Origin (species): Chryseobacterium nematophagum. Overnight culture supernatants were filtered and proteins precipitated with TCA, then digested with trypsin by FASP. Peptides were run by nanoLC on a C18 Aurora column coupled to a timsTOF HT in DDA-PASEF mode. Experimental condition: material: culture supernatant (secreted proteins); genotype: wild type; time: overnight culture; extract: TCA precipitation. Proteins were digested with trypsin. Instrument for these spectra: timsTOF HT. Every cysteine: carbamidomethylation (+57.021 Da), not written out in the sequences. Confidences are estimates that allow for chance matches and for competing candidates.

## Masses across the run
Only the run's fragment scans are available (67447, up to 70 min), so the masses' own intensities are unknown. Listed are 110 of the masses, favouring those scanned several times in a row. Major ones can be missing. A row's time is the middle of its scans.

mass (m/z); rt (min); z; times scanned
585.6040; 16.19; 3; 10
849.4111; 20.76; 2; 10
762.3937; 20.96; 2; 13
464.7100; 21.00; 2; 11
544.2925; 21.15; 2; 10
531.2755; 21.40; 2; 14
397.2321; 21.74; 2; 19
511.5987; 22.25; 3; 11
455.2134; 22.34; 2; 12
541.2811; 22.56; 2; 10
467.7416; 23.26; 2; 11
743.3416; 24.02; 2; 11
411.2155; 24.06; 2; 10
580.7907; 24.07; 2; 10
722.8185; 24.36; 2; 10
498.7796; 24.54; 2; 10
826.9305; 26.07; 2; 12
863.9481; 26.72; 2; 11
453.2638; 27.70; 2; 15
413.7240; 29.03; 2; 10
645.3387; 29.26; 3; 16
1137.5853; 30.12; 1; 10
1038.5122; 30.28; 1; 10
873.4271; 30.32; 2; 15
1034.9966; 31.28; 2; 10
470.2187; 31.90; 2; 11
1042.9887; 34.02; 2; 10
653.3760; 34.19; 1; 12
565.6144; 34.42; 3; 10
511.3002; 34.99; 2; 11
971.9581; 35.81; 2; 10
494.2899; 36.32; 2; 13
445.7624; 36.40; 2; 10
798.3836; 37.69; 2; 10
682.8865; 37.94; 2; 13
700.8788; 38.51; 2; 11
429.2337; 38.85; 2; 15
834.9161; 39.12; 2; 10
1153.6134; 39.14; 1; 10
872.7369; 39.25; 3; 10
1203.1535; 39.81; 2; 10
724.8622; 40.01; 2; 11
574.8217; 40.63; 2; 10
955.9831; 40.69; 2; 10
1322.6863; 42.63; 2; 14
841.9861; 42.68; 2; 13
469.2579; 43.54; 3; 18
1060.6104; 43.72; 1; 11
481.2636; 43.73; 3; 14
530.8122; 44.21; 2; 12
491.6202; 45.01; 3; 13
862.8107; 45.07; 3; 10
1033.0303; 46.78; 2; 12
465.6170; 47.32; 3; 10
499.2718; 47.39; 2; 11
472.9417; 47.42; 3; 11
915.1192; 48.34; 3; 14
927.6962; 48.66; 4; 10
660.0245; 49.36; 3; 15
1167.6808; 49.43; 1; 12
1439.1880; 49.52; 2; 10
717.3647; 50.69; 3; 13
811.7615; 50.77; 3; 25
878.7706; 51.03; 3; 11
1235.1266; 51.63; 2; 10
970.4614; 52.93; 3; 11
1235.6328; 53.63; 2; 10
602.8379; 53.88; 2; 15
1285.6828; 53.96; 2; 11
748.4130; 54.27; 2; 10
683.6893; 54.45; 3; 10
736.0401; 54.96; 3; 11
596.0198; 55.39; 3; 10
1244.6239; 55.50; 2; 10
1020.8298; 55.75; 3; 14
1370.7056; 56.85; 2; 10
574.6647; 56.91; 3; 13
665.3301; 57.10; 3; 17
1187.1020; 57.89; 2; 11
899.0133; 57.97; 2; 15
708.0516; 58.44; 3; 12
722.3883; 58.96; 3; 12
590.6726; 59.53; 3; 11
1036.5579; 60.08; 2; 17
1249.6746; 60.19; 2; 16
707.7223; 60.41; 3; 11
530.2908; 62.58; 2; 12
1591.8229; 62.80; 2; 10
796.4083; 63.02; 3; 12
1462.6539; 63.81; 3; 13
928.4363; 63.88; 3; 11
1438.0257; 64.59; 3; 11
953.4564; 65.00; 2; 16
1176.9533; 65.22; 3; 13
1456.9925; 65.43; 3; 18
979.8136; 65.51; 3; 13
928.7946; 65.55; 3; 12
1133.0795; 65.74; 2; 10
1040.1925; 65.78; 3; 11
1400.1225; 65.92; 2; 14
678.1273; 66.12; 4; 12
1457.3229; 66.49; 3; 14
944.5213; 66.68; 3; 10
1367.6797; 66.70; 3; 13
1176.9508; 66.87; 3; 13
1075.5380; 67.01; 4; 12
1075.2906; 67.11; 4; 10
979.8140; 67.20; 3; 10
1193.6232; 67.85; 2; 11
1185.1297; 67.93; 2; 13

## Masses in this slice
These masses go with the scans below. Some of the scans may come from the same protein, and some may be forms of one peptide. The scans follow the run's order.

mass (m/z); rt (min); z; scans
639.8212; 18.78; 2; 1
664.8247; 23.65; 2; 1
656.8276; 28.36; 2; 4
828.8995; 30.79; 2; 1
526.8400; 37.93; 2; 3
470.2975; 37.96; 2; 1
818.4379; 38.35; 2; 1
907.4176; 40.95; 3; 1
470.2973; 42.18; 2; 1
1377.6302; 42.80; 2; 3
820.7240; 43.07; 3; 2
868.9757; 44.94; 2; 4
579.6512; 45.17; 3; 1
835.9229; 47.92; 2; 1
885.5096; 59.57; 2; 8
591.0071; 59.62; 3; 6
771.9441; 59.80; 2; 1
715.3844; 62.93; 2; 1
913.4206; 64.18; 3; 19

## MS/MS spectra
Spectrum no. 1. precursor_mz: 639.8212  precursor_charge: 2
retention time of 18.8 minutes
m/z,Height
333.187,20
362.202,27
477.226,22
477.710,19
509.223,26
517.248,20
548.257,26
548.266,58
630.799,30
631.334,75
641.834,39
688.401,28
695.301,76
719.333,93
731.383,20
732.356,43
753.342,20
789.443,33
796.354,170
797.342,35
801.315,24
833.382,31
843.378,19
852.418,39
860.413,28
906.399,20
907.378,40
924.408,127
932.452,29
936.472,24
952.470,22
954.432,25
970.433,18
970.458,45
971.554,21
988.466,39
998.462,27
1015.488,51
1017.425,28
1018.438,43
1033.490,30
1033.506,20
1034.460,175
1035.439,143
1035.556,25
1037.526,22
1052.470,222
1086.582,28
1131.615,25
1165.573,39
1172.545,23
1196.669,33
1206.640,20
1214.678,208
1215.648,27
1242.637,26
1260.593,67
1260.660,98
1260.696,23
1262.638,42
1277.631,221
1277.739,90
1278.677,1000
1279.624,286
Fragment matches: {"362.202": "y3", "477.226": "y4", "548.266": "y5", "695.301": "y6", "796.354": "y7", "924.408": "y8", "1052.470": "y9", "1165.573": "y10", "731.383": "b6", "732.356": "y7-CH4SO", "860.413": "y8-CH4SO", "906.399": "y8-H2O", "907.378": "y8-NH3", "988.466": "y9-CH4SO", "1034.460": "y9-H2O", "1035.439": "y9-NH3"}
Rank 1: LIQQTM(ox)ADQSK (almost certain, 99%)

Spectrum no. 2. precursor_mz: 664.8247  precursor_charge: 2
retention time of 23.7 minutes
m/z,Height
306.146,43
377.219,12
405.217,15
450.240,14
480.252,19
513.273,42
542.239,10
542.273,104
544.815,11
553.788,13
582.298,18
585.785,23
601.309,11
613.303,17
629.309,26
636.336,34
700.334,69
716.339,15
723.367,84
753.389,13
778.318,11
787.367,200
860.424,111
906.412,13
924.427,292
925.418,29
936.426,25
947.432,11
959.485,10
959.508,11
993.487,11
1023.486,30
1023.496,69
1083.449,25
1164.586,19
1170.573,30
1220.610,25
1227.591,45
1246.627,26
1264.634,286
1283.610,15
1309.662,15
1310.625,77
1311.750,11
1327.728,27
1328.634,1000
Fragment matches: {"450.240": "y4", "613.303": "y5", "700.334": "y6", "787.367": "y7", "924.427": "y8", "1023.496": "y9", "1170.573": "y10", "585.785": "y10 2+", "1227.591": "y11", "306.146": "b3", "405.217": "b4", "542.273": "b5", "629.309": "b6", "716.339": "b7", "936.426": "b9", "1083.449": "b10", "542.239": "b10 2+", "636.336": "y6-CH4SO", "723.367": "y7-CH4SO", "860.424": "y8-CH4SO", "906.412": "y8-H2O", "553.788": "y10-CH4SO 2+", "377.219": "a4", "601.309": "a6", "1328.634": "precursor"}
Rank 1: TGFVHSSYGM(ox)VK (almost certain, 99%)

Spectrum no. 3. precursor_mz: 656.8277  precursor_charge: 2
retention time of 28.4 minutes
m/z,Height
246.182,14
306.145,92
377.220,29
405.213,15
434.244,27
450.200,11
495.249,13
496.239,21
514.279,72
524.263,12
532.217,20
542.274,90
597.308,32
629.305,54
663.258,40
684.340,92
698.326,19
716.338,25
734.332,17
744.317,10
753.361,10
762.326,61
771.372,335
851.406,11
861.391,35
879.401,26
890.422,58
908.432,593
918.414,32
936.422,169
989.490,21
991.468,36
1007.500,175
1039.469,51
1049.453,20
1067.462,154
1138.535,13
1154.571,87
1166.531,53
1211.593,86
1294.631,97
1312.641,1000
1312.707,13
Compared with scan 2, this peptide measures about 15.99 Da lighter. The peaks in common include that scan's b3, b4, b5, b6, b7 and b9. Moved by the same mass: scan 2's b10 to 1067.462, y4 to 434.244, y5 to 597.308, y6 to 684.340, y7 to 771.372.
Fragment matches: {"246.182": "y2", "377.220": "y3", "434.244": "y4", "597.308": "y5", "684.340": "y6", "771.372": "y7", "908.432": "y8", "1007.500": "y9", "1154.571": "y10", "1211.593": "y11", "306.145": "b3", "405.213": "b4", "542.274": "b5", "629.305": "b6", "716.338": "b7", "879.401": "b8", "936.422": "b9", "1067.462": "b10", "1166.531": "b11", "753.361": "y7-H2O", "890.422": "y8-H2O", "989.490": "y9-H2O", "495.249": "y9-H2O 2+", "524.263": "b5-H2O", "698.326": "b7-H2O", "861.391": "b8-H2O", "918.414": "b9-H2O", "1049.453": "b10-H2O", "514.279": "a5", "851.406": "a8", "1039.469": "a10", "1138.535": "a11", "1312.641": "precursor"}
Rank 1: TGFVHSSYGMVK (almost certain, 99%)

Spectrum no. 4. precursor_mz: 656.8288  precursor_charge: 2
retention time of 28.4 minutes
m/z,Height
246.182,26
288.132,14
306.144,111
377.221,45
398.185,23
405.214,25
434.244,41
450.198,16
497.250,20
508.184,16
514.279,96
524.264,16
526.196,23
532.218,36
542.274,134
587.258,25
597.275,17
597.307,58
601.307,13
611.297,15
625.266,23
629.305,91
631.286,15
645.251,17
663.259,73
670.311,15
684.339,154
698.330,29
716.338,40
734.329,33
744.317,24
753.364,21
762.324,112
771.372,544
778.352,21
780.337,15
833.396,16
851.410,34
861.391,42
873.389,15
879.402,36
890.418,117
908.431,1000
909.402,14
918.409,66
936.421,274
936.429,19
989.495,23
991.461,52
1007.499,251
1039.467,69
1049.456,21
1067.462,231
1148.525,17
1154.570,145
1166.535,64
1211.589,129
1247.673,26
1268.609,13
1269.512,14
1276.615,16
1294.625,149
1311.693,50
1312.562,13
Same precursor as scan 3 and at about the same time. Shared peaks include that scan's y4, y5, y6, y7, y8, y9, y10 and y11.
Fragment matches: {"246.182": "y2", "377.221": "y3", "434.244": "y4", "597.307": "y5", "684.339": "y6", "771.372": "y7", "908.431": "y8", "1007.499": "y9", "1154.570": "y10", "1211.589": "y11", "306.144": "b3", "405.214": "b4", "542.274": "b5", "629.305": "b6", "716.338": "b7", "879.402": "b8", "936.421": "b9", "1067.462": "b10", "1166.535": "b11", "753.364": "y7-H2O", "890.418": "y8-H2O", "989.495": "y9-H2O", "288.132": "b3-H2O", "524.264": "b5-H2O", "611.297": "b6-H2O", "698.330": "b7-H2O", "861.391": "b8-H2O", "918.409": "b9-H2O", "1049.456": "b10-H2O", "1148.525": "b11-H2O", "514.279": "a5", "601.307": "a6", "851.410": "a8", "1039.467": "a10"}
Rank 1: TGFVHSSYGMVK (almost certain, 99%)

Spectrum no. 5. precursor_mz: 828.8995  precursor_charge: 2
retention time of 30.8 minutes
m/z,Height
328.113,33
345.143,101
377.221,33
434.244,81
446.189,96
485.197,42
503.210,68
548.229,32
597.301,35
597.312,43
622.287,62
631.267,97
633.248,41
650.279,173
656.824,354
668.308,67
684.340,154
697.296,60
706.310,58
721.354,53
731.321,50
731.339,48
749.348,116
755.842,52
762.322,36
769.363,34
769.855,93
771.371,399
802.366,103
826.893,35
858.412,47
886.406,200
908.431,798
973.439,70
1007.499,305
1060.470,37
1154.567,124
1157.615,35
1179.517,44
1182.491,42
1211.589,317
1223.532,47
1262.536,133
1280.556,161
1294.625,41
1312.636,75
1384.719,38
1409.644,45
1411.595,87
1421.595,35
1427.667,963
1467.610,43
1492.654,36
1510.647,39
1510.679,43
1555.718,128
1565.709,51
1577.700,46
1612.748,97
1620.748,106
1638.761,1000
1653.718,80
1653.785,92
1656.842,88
Compared with scan 4, this peptide measures about 344.14 Da heavier. Recurring here: that scan's y4, y5, y6, y7, y8, y9, y10 and y11. Moved by the same mass: scan 4's b3 to 650.279 (b6 here), b4 to 749.348 (b7 here), b5 to 886.406 (b8 here), b6 to 973.439 (b9 here), b7 to 1060.470 (b10 here).
Fragment matches: {"377.221": "y3", "434.244": "y4", "597.312": "y5", "684.340": "y6", "771.371": "y7", "908.431": "y8", "1007.499": "y9", "1154.567": "y10", "1211.589": "y11", "1312.636": "y12", "656.824": "y12 2+", "1427.667": "y13", "1555.718": "y14", "345.143": "b3", "446.189": "b4", "503.210": "b5", "650.279": "b6", "749.348": "b7", "886.406": "b8", "973.439": "b9", "1060.470": "b10", "1223.532": "b11", "1280.556": "b12", "1411.595": "b13", "755.842": "b14 2+", "1294.625": "y12-H2O", "1409.644": "y13-H2O", "769.363": "y14-H2O 2+", "769.855": "y14-NH3 2+", "328.113": "b3-NH3", "485.197": "b5-H2O", "633.248": "b6-NH3", "731.339": "b7-H2O", "1262.536": "b12-H2O", "697.296": "b13-H2O 2+", "1492.654": "b14-H2O", "622.287": "a6", "721.354": "a7", "858.412": "a8"}
Rank 1: TQDTGFVHSSYGMVK (highly likely, 90%)

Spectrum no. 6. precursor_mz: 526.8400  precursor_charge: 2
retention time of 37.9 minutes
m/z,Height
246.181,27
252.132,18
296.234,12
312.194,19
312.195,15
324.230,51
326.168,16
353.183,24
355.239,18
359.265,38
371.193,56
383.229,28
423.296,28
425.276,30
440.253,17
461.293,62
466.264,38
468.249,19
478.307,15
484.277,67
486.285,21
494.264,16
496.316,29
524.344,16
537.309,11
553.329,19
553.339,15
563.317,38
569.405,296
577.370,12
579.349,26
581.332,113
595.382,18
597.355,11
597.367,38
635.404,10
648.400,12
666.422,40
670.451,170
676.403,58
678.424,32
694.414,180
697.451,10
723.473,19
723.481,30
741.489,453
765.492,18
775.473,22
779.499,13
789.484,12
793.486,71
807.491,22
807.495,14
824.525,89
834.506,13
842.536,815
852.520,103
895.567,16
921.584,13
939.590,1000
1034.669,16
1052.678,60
Fragment matches: {"246.181": "y2", "359.265": "y3", "569.405": "y5", "670.451": "y6", "741.489": "y7", "842.536": "y8", "939.590": "y9", "312.194": "b3", "383.229": "b4", "484.277": "b5", "581.332": "b6", "694.414": "b7", "807.495": "b8", "723.473": "y7-H2O", "824.525": "y8-H2O", "921.584": "y9-H2O", "461.293": "y9-H2O 2+", "466.264": "b5-H2O", "563.317": "b6-H2O", "676.403": "b7-H2O", "789.484": "b8-H2O", "553.339": "a6", "666.422": "a7", "779.499": "a8", "1052.678": "precursor", "324.230": "internal PLI", "371.193": "internal PTAT", "423.296": "internal PLIV", "425.276": "internal TPLI", "468.249": "internal PTATP"}
Rank 1: IPTATPLIVK (almost certain, 99%)

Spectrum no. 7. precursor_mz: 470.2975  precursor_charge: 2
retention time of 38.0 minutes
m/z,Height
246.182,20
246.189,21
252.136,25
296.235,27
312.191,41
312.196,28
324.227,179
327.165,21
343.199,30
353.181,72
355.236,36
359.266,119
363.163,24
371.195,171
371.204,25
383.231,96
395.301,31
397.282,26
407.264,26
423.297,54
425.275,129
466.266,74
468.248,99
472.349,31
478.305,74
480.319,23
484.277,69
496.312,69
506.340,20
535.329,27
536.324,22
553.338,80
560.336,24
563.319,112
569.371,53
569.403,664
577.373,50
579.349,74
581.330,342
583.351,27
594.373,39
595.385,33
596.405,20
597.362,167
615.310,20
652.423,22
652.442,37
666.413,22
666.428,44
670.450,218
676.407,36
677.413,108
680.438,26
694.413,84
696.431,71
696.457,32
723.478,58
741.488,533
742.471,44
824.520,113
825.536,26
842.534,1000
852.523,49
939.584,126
Against scan 6, the neutral mass is about 113.09 Da lighter. The peaks in common include scan 6's y2, y3, y5, y6, y7 and y8. Shifted by that mass: scan 6's b5 to 371.195 (b4 here), b6 to 468.248 (b5 here), b7 to 581.330 (b6 here), b8 to 694.413 (b7 here).
Fragment matches: {"246.182": "y2", "359.266": "y3", "472.349": "y4", "569.403": "y5", "670.450": "y6", "741.488": "y7", "842.534": "y8", "371.195": "b4", "468.248": "b5", "581.330": "b6", "694.413": "b7", "652.442": "y6-H2O", "723.478": "y7-H2O", "824.520": "y8-H2O", "252.136": "b3-H2O", "353.181": "b4-H2O", "563.319": "b6-H2O", "676.407": "b7-H2O", "343.199": "a4", "553.338": "a6", "939.584": "precursor", "312.191": "internal TPL", "324.227": "internal PLI", "383.231": "internal ATPL", "423.297": "internal PLIV", "425.275": "internal TPLI"}
Rank 1: PTATPLIVK (almost certain, 99%)

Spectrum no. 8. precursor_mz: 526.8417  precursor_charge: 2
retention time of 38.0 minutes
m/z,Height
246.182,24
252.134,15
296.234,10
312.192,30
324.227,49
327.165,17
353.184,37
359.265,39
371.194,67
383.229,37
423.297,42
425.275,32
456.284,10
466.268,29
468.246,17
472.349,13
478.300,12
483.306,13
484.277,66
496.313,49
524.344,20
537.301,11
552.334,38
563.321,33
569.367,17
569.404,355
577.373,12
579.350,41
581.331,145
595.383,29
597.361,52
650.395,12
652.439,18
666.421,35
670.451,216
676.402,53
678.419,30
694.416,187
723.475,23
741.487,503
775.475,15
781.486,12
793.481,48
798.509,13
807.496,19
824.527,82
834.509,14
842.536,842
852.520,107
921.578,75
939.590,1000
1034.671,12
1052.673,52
Same precursor as scan 6 and at about the same time. Recurring here: that scan's b8, y2, y3, y5, y6, y7, y8 and y9.
Fragment matches: {"246.182": "y2", "359.265": "y3", "472.349": "y4", "569.404": "y5", "670.451": "y6", "741.487": "y7", "842.536": "y8", "939.590": "y9", "312.192": "b3", "383.229": "b4", "484.277": "b5", "581.331": "b6", "694.416": "b7", "807.496": "b8", "652.439": "y6-H2O", "723.475": "y7-H2O", "824.527": "y8-H2O", "921.578": "y9-H2O", "466.268": "b5-H2O", "563.321": "b6-H2O", "676.402": "b7-H2O", "456.284": "a5", "666.421": "a7", "1052.673": "precursor", "324.227": "internal PLI", "371.194": "internal PTAT", "423.297": "internal PLIV", "425.275": "internal TPLI", "468.246": "internal PTATP"}
Rank 1: IPTATPLIVK (almost certain, 99%)

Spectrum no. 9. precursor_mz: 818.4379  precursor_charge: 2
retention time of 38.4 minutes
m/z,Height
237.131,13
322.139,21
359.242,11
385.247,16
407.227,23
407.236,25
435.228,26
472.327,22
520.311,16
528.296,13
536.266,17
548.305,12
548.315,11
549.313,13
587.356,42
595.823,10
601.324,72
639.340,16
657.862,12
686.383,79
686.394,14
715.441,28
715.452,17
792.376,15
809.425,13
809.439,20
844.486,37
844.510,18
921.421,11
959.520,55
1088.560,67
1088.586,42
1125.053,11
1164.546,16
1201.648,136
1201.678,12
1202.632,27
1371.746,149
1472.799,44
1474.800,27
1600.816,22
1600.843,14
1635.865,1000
Fragment matches: {"359.242": "y3", "472.327": "y4", "587.356": "y5", "715.441": "y6", "844.486": "y7", "959.520": "y8", "1088.560": "y9", "1201.648": "y10", "601.324": "y10 2+", "657.862": "y11 2+", "1371.746": "y12", "686.383": "y12 2+", "1472.799": "y13", "322.139": "b3", "435.228": "b4", "548.305": "b5", "792.376": "b7", "921.421": "b8", "1164.546": "b10", "536.266": "y9-NH3 2+", "407.227": "a4", "520.311": "a5", "809.425": "precursor-H2O 2+", "1635.865": "precursor", "385.247": "internal TGIL"}
Rank 1: YTGILEDEKDIAIR (almost certain, 99%)

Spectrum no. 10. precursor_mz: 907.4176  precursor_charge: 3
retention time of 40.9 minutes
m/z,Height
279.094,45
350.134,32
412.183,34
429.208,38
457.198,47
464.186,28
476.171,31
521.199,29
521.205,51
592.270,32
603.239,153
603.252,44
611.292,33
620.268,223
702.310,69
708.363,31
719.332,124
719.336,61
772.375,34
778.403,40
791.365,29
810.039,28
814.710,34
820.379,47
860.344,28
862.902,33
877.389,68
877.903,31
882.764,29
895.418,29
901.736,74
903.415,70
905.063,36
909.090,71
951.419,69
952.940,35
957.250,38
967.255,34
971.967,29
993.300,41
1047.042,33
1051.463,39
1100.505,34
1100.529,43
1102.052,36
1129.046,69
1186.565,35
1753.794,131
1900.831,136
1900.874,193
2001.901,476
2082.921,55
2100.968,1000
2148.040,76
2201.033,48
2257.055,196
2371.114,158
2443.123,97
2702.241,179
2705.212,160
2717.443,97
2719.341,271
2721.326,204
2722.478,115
Fragment matches: {"1753.794": "y16", "877.389": "y16 2+", "1900.874": "y17", "2001.901": "y18", "2100.968": "y19", "1100.529": "y20 2+", "2257.055": "y21", "1129.046": "y21 2+", "2371.114": "y22", "279.094": "b2", "350.134": "b3", "464.186": "b4", "521.199": "b5", "620.268": "b6", "719.336": "b7", "820.379": "b8", "2082.921": "y19-H2O", "603.239": "b6-NH3", "702.310": "b7-NH3", "592.270": "a6", "901.736": "precursor-NH3 3+"}
Rank 1: YDANGVVTFDTQDT(-h2o)GFVHSSYGMVK (less likely, 10%); or YDANGVVTFDTQDTGFVHS(-h2o)SYGMVK (less likely, 5%); or YDANGVVTFDTQDTGFVHSS(-h2o)YGMVK (less likely, 5%); or YDANGVVTFDT(-h2o)QDTGFVHSSYGMVK (less likely, 5%); or something unlisted (more likely than not, 75%)
The doubt is over which residue is modified.

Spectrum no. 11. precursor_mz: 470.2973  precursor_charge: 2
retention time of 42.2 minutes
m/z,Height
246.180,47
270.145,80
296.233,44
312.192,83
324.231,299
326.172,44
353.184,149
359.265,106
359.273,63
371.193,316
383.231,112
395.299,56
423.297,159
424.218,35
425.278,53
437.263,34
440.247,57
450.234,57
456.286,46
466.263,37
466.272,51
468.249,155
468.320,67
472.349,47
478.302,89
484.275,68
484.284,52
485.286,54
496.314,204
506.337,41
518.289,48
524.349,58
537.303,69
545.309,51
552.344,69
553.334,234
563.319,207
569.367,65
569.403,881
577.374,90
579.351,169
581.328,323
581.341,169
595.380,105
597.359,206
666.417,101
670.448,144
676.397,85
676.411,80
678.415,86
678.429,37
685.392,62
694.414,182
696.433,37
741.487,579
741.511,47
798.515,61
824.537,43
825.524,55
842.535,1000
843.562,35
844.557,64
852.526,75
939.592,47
The same precursor as scan 7, but 4 min later. The peaks in common include that scan's b7, y2, y3, y4, y5, y6, y7 and y8.
Fragment matches: {"246.180": "y2", "359.265": "y3", "472.349": "y4", "569.403": "y5", "670.448": "y6", "741.487": "y7", "842.535": "y8", "270.145": "b3", "371.193": "b4", "468.249": "b5", "581.328": "b6", "694.414": "b7", "353.184": "b4-H2O", "450.234": "b5-H2O", "563.319": "b6-H2O", "676.397": "b7-H2O", "440.247": "a5", "553.334": "a6", "666.417": "a7", "939.592": "precursor", "312.192": "internal TPL", "383.231": "internal ATPL", "423.297": "internal PLIV", "425.278": "internal TPLI"}
Rank 1: PTATPLIVK (almost certain, 99%)

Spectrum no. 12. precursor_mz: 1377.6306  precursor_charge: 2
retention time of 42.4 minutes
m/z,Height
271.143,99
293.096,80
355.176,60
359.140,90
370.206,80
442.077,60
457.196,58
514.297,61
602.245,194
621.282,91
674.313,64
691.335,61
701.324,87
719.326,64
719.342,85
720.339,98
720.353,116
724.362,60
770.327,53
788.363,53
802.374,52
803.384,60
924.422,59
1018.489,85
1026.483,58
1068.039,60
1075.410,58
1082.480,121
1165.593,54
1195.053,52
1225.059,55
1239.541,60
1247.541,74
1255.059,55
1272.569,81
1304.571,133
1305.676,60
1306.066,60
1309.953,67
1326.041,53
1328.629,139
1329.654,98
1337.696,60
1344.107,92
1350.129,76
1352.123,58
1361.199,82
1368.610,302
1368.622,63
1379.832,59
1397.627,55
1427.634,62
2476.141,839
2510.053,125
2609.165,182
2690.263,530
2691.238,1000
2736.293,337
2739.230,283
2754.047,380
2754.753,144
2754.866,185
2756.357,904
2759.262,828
Fragment matches: {"924.422": "y8", "1328.629": "y12", "2476.141": "y23", "719.342": "b7", "1082.480": "b10", "1304.571": "b24 2+", "770.327": "y7-NH3", "701.324": "b7-H2O", "802.374": "b8-H2O", "1368.610": "precursor-H2O 2+"}
Rank 1: YDANGVVTFDTQDTGFVHSSYGM(ox)VK (highly likely, 90%)

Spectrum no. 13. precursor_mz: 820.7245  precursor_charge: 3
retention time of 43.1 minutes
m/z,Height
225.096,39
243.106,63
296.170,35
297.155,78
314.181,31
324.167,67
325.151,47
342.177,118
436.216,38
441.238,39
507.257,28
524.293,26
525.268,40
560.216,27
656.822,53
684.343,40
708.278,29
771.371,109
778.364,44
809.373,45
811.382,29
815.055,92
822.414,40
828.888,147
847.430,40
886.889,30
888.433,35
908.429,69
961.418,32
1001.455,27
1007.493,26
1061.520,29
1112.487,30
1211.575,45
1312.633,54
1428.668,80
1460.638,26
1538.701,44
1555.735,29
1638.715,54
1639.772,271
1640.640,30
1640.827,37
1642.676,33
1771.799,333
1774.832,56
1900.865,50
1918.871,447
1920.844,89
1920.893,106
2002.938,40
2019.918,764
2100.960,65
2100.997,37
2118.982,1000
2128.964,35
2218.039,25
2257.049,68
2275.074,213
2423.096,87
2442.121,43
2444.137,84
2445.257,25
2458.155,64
Against scan 5, this peptide measures about 803.37 Da heavier. Recurring here: that scan's y6, y7, y8, y9, y11, y12, y12 2+ and y14.
Fragment matches: {"684.343": "y6", "771.371": "y7", "908.429": "y8", "1007.493": "y9", "1211.575": "y11", "1312.633": "y12", "656.822": "y12 2+", "1555.735": "y14", "778.364": "y14 2+", "828.888": "y15 2+", "1771.799": "y16", "1918.871": "y17", "2019.918": "y18", "2118.982": "y19", "2218.039": "y20", "2275.074": "y21", "243.106": "b3", "342.177": "b4", "1538.701": "y14-NH3", "1900.865": "y17-H2O", "1001.455": "y18-H2O 2+", "2100.960": "y19-H2O", "2257.049": "y21-H2O", "225.096": "b3-H2O", "324.167": "b4-H2O", "325.151": "b4-NH3", "525.268": "b6-NH3", "314.181": "a4", "815.055": "precursor-NH3 3+"}
Rank 1: ANGVVTFDTQDTGFVHSSYGMVK (almost certain, 99%)

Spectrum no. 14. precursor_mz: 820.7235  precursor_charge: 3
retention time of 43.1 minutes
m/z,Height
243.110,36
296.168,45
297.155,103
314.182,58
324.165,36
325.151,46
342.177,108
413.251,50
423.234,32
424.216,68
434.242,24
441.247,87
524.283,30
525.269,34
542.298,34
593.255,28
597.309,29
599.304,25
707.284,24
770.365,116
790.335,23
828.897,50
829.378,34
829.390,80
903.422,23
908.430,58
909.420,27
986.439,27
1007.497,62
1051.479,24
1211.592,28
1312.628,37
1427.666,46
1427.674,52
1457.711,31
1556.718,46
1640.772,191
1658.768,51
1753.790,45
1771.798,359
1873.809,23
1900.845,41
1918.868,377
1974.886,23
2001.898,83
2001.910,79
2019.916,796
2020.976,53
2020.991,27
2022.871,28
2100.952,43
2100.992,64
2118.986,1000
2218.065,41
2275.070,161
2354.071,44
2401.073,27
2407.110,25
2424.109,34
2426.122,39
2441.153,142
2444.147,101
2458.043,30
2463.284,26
The same precursor as scan 13 and at about the same time. Recurring here: that scan's y12, y15 2+, y16, y17, y18, y19, y20 and y21.
Fragment matches: {"434.242": "y4", "597.309": "y5", "908.430": "y8", "1007.497": "y9", "1211.592": "y11", "1312.628": "y12", "1427.666": "y13", "828.897": "y15 2+", "1771.798": "y16", "1918.868": "y17", "2019.916": "y18", "2118.986": "y19", "2218.065": "y20", "2275.070": "y21", "243.110": "b3", "342.177": "b4", "441.247": "b5", "542.298": "b6", "1753.790": "y16-H2O", "1900.845": "y17-H2O", "2001.898": "y18-H2O", "2100.952": "y19-H2O", "1051.479": "y19-NH3 2+", "324.165": "b4-H2O", "325.151": "b4-NH3", "423.234": "b5-H2O", "424.216": "b5-NH3", "524.283": "b6-H2O", "525.269": "b6-NH3", "314.182": "a4", "413.251": "a5"}
Rank 1: ANGVVTFDTQDTGFVHSSYGMVK (almost certain, 98%)

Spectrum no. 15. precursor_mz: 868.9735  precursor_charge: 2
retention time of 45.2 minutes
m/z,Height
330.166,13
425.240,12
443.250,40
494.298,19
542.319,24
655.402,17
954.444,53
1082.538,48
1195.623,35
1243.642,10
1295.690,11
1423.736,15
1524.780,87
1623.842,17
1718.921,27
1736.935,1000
Fragment matches: {"494.298": "y4", "954.444": "y8", "1082.538": "y9", "1195.623": "y10", "1423.736": "y12", "1524.780": "y13", "1623.842": "y14", "443.250": "b4", "542.319": "b5", "655.402": "b6", "1243.642": "b11", "425.240": "b4-H2O", "1736.935": "precursor", "330.166": "internal VTE"}
Rank 1: LVTEVIKSEEDSFLK (almost certain, 99%)

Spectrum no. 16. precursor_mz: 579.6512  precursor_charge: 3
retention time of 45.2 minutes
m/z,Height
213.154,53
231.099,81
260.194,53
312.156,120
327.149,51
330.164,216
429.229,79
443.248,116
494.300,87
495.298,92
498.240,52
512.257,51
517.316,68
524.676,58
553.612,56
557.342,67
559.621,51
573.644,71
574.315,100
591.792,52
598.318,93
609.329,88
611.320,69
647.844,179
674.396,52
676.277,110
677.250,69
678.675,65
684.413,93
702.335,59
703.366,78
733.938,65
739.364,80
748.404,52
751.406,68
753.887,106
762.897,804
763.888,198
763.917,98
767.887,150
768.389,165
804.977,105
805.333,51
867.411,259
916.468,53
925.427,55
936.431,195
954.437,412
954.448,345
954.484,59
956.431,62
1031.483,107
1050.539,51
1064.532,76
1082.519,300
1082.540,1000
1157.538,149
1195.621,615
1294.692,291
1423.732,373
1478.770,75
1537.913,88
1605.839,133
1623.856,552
Same neutral mass as scan 15, at another charge and at about the same time. Recurring here: that scan's b4, y4, y8, y9, y10, y12 and y14.
Fragment matches: {"260.194": "y2", "494.300": "y4", "609.329": "y5", "867.411": "y7", "954.437": "y8", "1082.540": "y9", "1195.621": "y10", "598.318": "y10 2+", "1294.692": "y11", "647.844": "y11 2+", "1423.732": "y12", "762.897": "y13 2+", "1623.856": "y14", "443.248": "b4", "739.364": "b13 2+", "936.431": "y8-H2O", "1064.532": "y9-H2O", "703.366": "y12-H2O 2+", "753.887": "y13-H2O 2+", "1605.839": "y14-H2O", "573.644": "precursor-H2O 3+", "231.099": "internal TE", "312.156": "internal VTE-H2O", "330.164": "internal VTE"}
Rank 1: LVTEVIKSEEDSFLK (almost certain, 99%)

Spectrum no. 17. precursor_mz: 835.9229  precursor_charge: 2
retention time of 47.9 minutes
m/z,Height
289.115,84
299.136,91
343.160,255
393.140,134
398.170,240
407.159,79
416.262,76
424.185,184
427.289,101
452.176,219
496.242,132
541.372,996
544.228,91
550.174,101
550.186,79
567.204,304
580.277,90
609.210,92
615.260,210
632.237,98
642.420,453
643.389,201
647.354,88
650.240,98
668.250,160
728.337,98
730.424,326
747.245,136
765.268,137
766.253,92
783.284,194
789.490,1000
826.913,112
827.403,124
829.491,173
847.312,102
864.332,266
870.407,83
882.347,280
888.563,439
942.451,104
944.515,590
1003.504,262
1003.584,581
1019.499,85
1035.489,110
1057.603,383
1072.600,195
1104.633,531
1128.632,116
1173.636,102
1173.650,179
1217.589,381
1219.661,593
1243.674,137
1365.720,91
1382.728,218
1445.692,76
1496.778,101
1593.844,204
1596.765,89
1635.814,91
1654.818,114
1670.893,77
Fragment matches: {"541.372": "y5", "642.420": "y6", "789.490": "y7", "888.563": "y8", "1003.584": "y9", "1104.633": "y10", "1219.661": "y11", "1382.728": "y12", "1496.778": "y13", "289.115": "b3", "452.176": "b4", "567.204": "b5", "668.250": "b6", "783.284": "b7", "882.347": "b8", "427.289": "y4-NH3", "550.174": "b5-NH3", "650.240": "b6-H2O", "765.268": "b7-H2O", "766.253": "b7-NH3", "864.332": "b8-H2O", "424.185": "a4", "826.913": "precursor-H2O 2+", "827.403": "precursor-NH3 2+", "393.140": "internal NYD"}
Rank 1: SSNYDTDVFTPLIAK (almost certain, 99%)

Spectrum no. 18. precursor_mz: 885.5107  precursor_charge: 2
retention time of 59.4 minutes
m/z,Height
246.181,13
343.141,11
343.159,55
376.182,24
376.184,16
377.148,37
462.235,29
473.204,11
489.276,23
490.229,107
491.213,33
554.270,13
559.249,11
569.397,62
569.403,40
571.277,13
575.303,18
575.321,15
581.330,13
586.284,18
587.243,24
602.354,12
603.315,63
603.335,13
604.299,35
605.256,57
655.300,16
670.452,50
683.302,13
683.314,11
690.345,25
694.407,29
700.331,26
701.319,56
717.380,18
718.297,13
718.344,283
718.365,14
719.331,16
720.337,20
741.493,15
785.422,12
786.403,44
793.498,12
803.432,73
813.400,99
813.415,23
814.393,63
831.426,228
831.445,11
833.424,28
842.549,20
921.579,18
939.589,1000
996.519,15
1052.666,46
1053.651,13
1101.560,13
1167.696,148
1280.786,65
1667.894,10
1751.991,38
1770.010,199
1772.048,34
Against scan 8, this peptide measures about 717.34 Da heavier. The peaks in common include scan 8's y2, y5, y6, y7, y8 and y9.
Fragment matches: {"246.181": "y2", "569.403": "y5", "670.452": "y6", "741.493": "y7", "842.549": "y8", "939.589": "y9", "1052.666": "y10", "1167.696": "y11", "1280.786": "y12", "343.159": "b3", "490.229": "b4", "603.315": "b5", "718.344": "b6", "831.426": "b7", "921.579": "y9-H2O", "473.204": "b4-NH3", "586.284": "b5-NH3", "700.331": "b6-H2O", "701.319": "b6-NH3", "813.415": "b7-H2O", "814.393": "b7-NH3", "462.235": "a4", "575.321": "a5", "690.345": "a6", "803.432": "a7", "1770.010": "precursor", "377.148": "internal NDF", "491.213": "internal DFLD", "581.330": "internal PTATPL"}
Rank 1: INDFLDIPTATPLIVK (almost certain, 98%)

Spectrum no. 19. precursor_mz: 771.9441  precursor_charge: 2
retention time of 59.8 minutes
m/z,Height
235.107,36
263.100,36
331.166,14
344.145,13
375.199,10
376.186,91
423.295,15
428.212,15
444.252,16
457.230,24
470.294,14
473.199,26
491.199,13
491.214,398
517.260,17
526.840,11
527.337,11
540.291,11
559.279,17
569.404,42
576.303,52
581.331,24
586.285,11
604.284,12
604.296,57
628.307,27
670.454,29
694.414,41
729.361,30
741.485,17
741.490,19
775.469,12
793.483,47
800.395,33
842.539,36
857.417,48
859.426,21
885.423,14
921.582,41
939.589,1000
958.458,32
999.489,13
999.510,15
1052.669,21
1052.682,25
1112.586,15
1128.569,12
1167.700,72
Against scan 18, the neutral mass is about 227.13 Da lighter. Shared peaks include scan 18's y5, y6, y7, y8, y9, y10 and y11. Moved by the same mass: scan 18's b4 to 263.100 (b2 here), b5 to 376.186 (b3 here), b6 to 491.214 (b4 here), b7 to 604.296 (b5 here).
Fragment matches: {"569.404": "y5", "670.454": "y6", "741.485": "y7", "842.539": "y8", "939.589": "y9", "470.294": "y9 2+", "1052.669": "y10", "526.840": "y10 2+", "1167.700": "y11", "263.100": "b2", "376.186": "b3", "491.214": "b4", "604.296": "b5", "921.582": "y9-H2O", "473.199": "b4-H2O", "586.285": "b5-H2O", "235.107": "a2", "576.303": "a5", "423.295": "internal PLIV", "581.331": "internal PTATPL"}
Rank 1: DFLDIPTATPLIVK (almost certain, 99%)

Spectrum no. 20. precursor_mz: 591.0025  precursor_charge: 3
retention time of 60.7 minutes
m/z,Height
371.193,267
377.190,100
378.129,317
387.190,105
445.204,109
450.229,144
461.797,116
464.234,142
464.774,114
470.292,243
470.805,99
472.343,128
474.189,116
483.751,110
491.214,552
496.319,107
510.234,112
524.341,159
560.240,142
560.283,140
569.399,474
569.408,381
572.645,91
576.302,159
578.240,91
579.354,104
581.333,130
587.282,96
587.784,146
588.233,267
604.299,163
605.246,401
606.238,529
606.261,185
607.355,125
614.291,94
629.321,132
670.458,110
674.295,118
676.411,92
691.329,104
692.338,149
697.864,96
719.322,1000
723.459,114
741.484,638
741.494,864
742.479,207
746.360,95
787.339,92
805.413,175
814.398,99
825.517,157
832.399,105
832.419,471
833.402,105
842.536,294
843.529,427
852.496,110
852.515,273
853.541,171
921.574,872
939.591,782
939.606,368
Against scan 18, the neutral mass is about 0.98 Da heavier. Recurring here: that scan's y5, y6, y7, y8 and y9. Shifted by that mass: scan 18's b4 to 491.214, b5 to 604.299, b6 to 719.322, b7 to 832.399.
Fragment matches: {"472.343": "y4", "569.399": "y5", "670.458": "y6", "741.484": "y7", "842.536": "y8", "939.591": "y9", "470.292": "y9 2+", "491.214": "b4", "604.299": "b5", "719.322": "b6", "832.399": "b7", "825.517": "y8-NH3", "921.574": "y9-H2O", "474.189": "b4-NH3", "587.282": "b5-NH3", "814.398": "b7-H2O", "576.302": "a5", "691.329": "a6", "371.193": "internal PTAT", "378.129": "internal N(deam)DF", "833.402": "b7 13C"}
Rank 1: IN(deam)DFLDIPTATPLIVK (highly likely, 95%)

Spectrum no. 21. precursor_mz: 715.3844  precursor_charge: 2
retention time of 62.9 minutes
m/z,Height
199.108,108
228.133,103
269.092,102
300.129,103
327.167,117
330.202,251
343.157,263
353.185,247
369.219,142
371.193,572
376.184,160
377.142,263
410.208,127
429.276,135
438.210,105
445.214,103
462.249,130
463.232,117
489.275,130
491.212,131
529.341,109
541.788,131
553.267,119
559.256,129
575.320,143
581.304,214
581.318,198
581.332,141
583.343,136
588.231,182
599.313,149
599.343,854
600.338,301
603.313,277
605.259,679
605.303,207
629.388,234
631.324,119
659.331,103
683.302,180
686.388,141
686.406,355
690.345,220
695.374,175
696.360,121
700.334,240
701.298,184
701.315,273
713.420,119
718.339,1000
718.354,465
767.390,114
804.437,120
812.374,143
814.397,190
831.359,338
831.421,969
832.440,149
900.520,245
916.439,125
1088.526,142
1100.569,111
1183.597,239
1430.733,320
Against scan 18, the neutral mass is about 340.25 Da lighter. Shared peaks include scan 18's b3, b5, b6 and b7. Moved by the same mass: that scan's y6 to 330.202 (y3 here), y9 to 599.343 (y6 here).
Fragment matches: {"330.202": "y3", "599.343": "y6", "228.133": "b2", "343.157": "b3", "603.313": "b5", "718.339": "b6", "831.421": "b7", "1100.569": "b10", "581.332": "y6-H2O", "700.334": "b6-H2O", "701.315": "b6-NH3", "814.397": "b7-NH3", "1183.597": "b11-H2O", "575.320": "a5", "690.345": "a6", "371.193": "internal PTAT", "376.184": "internal DFL", "377.142": "internal NDF", "491.212": "internal DFLD"}
Rank 1: INDFLDIPTATPL (almost certain, 99%)

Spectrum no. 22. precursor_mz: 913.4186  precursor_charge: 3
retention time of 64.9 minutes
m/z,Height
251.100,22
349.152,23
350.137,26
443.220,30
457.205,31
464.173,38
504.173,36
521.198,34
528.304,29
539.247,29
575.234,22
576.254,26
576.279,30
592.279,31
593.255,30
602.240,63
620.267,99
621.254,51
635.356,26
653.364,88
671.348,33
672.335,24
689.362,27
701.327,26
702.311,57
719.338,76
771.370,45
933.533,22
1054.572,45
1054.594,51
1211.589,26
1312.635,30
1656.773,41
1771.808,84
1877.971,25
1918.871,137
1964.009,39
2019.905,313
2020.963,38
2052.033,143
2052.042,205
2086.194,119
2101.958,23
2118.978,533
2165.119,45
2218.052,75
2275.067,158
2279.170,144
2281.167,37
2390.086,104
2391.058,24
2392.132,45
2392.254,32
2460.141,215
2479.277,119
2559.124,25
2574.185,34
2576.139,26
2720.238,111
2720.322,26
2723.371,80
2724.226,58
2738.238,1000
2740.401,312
Against scan 12, the neutral mass is about 16.01 Da lighter. Shared peaks include that scan's b7. Shifted by that mass: that scan's y12 to 1312.635, y23 to 2460.141.
Fragment matches: {"771.370": "y7", "1211.589": "y11", "1312.635": "y12", "1656.773": "y15", "1771.808": "y16", "1918.871": "y17", "2019.905": "y18", "2118.978": "y19", "2218.052": "y20", "2275.067": "y21", "2460.141": "y23", "350.137": "b3", "464.173": "b4", "521.198": "b5", "620.267": "b6", "719.338": "b7", "2101.958": "y19-NH3", "504.173": "b5-NH3", "701.327": "b7-H2O", "702.311": "b7-NH3", "251.100": "a2", "2738.238": "precursor"}
Rank 1: YDANGVVTFDTQDTGFVHSSYGMVK (almost certain, 99%)
Likely co-fragmented peptide: FNSINISSGIAAANWSIDTGALKFDK, 3+, precursor 914.14. Ions: b3 349.152, b5 576.279, b6 689.362, y18 1877.971, y20 2052.042, y21 2165.119, y22 2279.170, y23 2392.254, b24 2479.277

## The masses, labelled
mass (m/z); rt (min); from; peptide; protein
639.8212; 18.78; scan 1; LIQQTM(ox)ADQSK; alaS
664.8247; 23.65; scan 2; TGFVHSSYGM(ox)VK; DUF4843 domain-containing protein (A0A3M7LHJ0)
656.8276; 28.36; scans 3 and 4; TGFVHSSYGMVK; DUF4843 domain-containing protein (A0A3M7LHJ0)
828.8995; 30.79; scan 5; TQDTGFVHSSYGMVK; DUF4843 domain-containing protein (A0A3M7LHJ0)
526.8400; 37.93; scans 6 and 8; IPTATPLIVK; DUF4843 domain-containing protein (A0A3M7LHJ0)
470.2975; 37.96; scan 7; PTATPLIVK; DUF4843 domain-containing protein (A0A3M7LHJ0)
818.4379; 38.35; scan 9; YTGILEDEKDIAIR; alaS
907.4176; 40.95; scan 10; YDANGVVTFDTQDT(-h2o)GFVHSSYGMVK (only a guess); DUF4843 domain-containing protein (A0A3M7LHJ0), if the peptide is right
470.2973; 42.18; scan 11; PTATPLIVK; DUF4843 domain-containing protein (A0A3M7LHJ0)
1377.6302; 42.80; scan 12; YDANGVVTFDTQDTGFVHSSYGM(ox)VK; DUF4843 domain-containing protein (A0A3M7LHJ0)
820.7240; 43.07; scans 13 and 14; ANGVVTFDTQDTGFVHSSYGMVK; DUF4843 domain-containing protein (A0A3M7LHJ0)
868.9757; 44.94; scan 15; LVTEVIKSEEDSFLK; alaS
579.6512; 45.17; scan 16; LVTEVIKSEEDSFLK; alaS
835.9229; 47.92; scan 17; SSNYDTDVFTPLIAK; alaS
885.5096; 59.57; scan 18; INDFLDIPTATPLIVK; DUF4843 domain-containing protein (A0A3M7LHJ0)
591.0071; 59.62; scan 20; IN(deam)DFLDIPTATPLIVK; DUF4843 domain-containing protein (A0A3M7LHJ0)
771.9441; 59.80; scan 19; DFLDIPTATPLIVK; DUF4843 domain-containing protein (A0A3M7LHJ0)
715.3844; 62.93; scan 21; INDFLDIPTATPL; DUF4843 domain-containing protein (A0A3M7LHJ0)
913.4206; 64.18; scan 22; YDANGVVTFDTQDTGFVHSSYGMVK; DUF4843 domain-containing protein (A0A3M7LHJ0)

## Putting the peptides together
- Scans 1, 9, 15, 16 and 17: 4 peptides of Alanine--tRNA ligase (alaS, A0A3M7LAR5). These scans cover residues 250-264, 273-286, 360-374 and 386-396 of its 867 residues.
- Scans 2, 3, 4, 5, 6, 7, 8, 11, 12, 13, 14, 18, 19, 20, 21 and 22: 9 peptides of DUF4843 domain-containing protein (D1632_03605, A0A3M7LHJ0). These scans cover residues 185-225 of its 274 residues. Scan 10 may belong here too.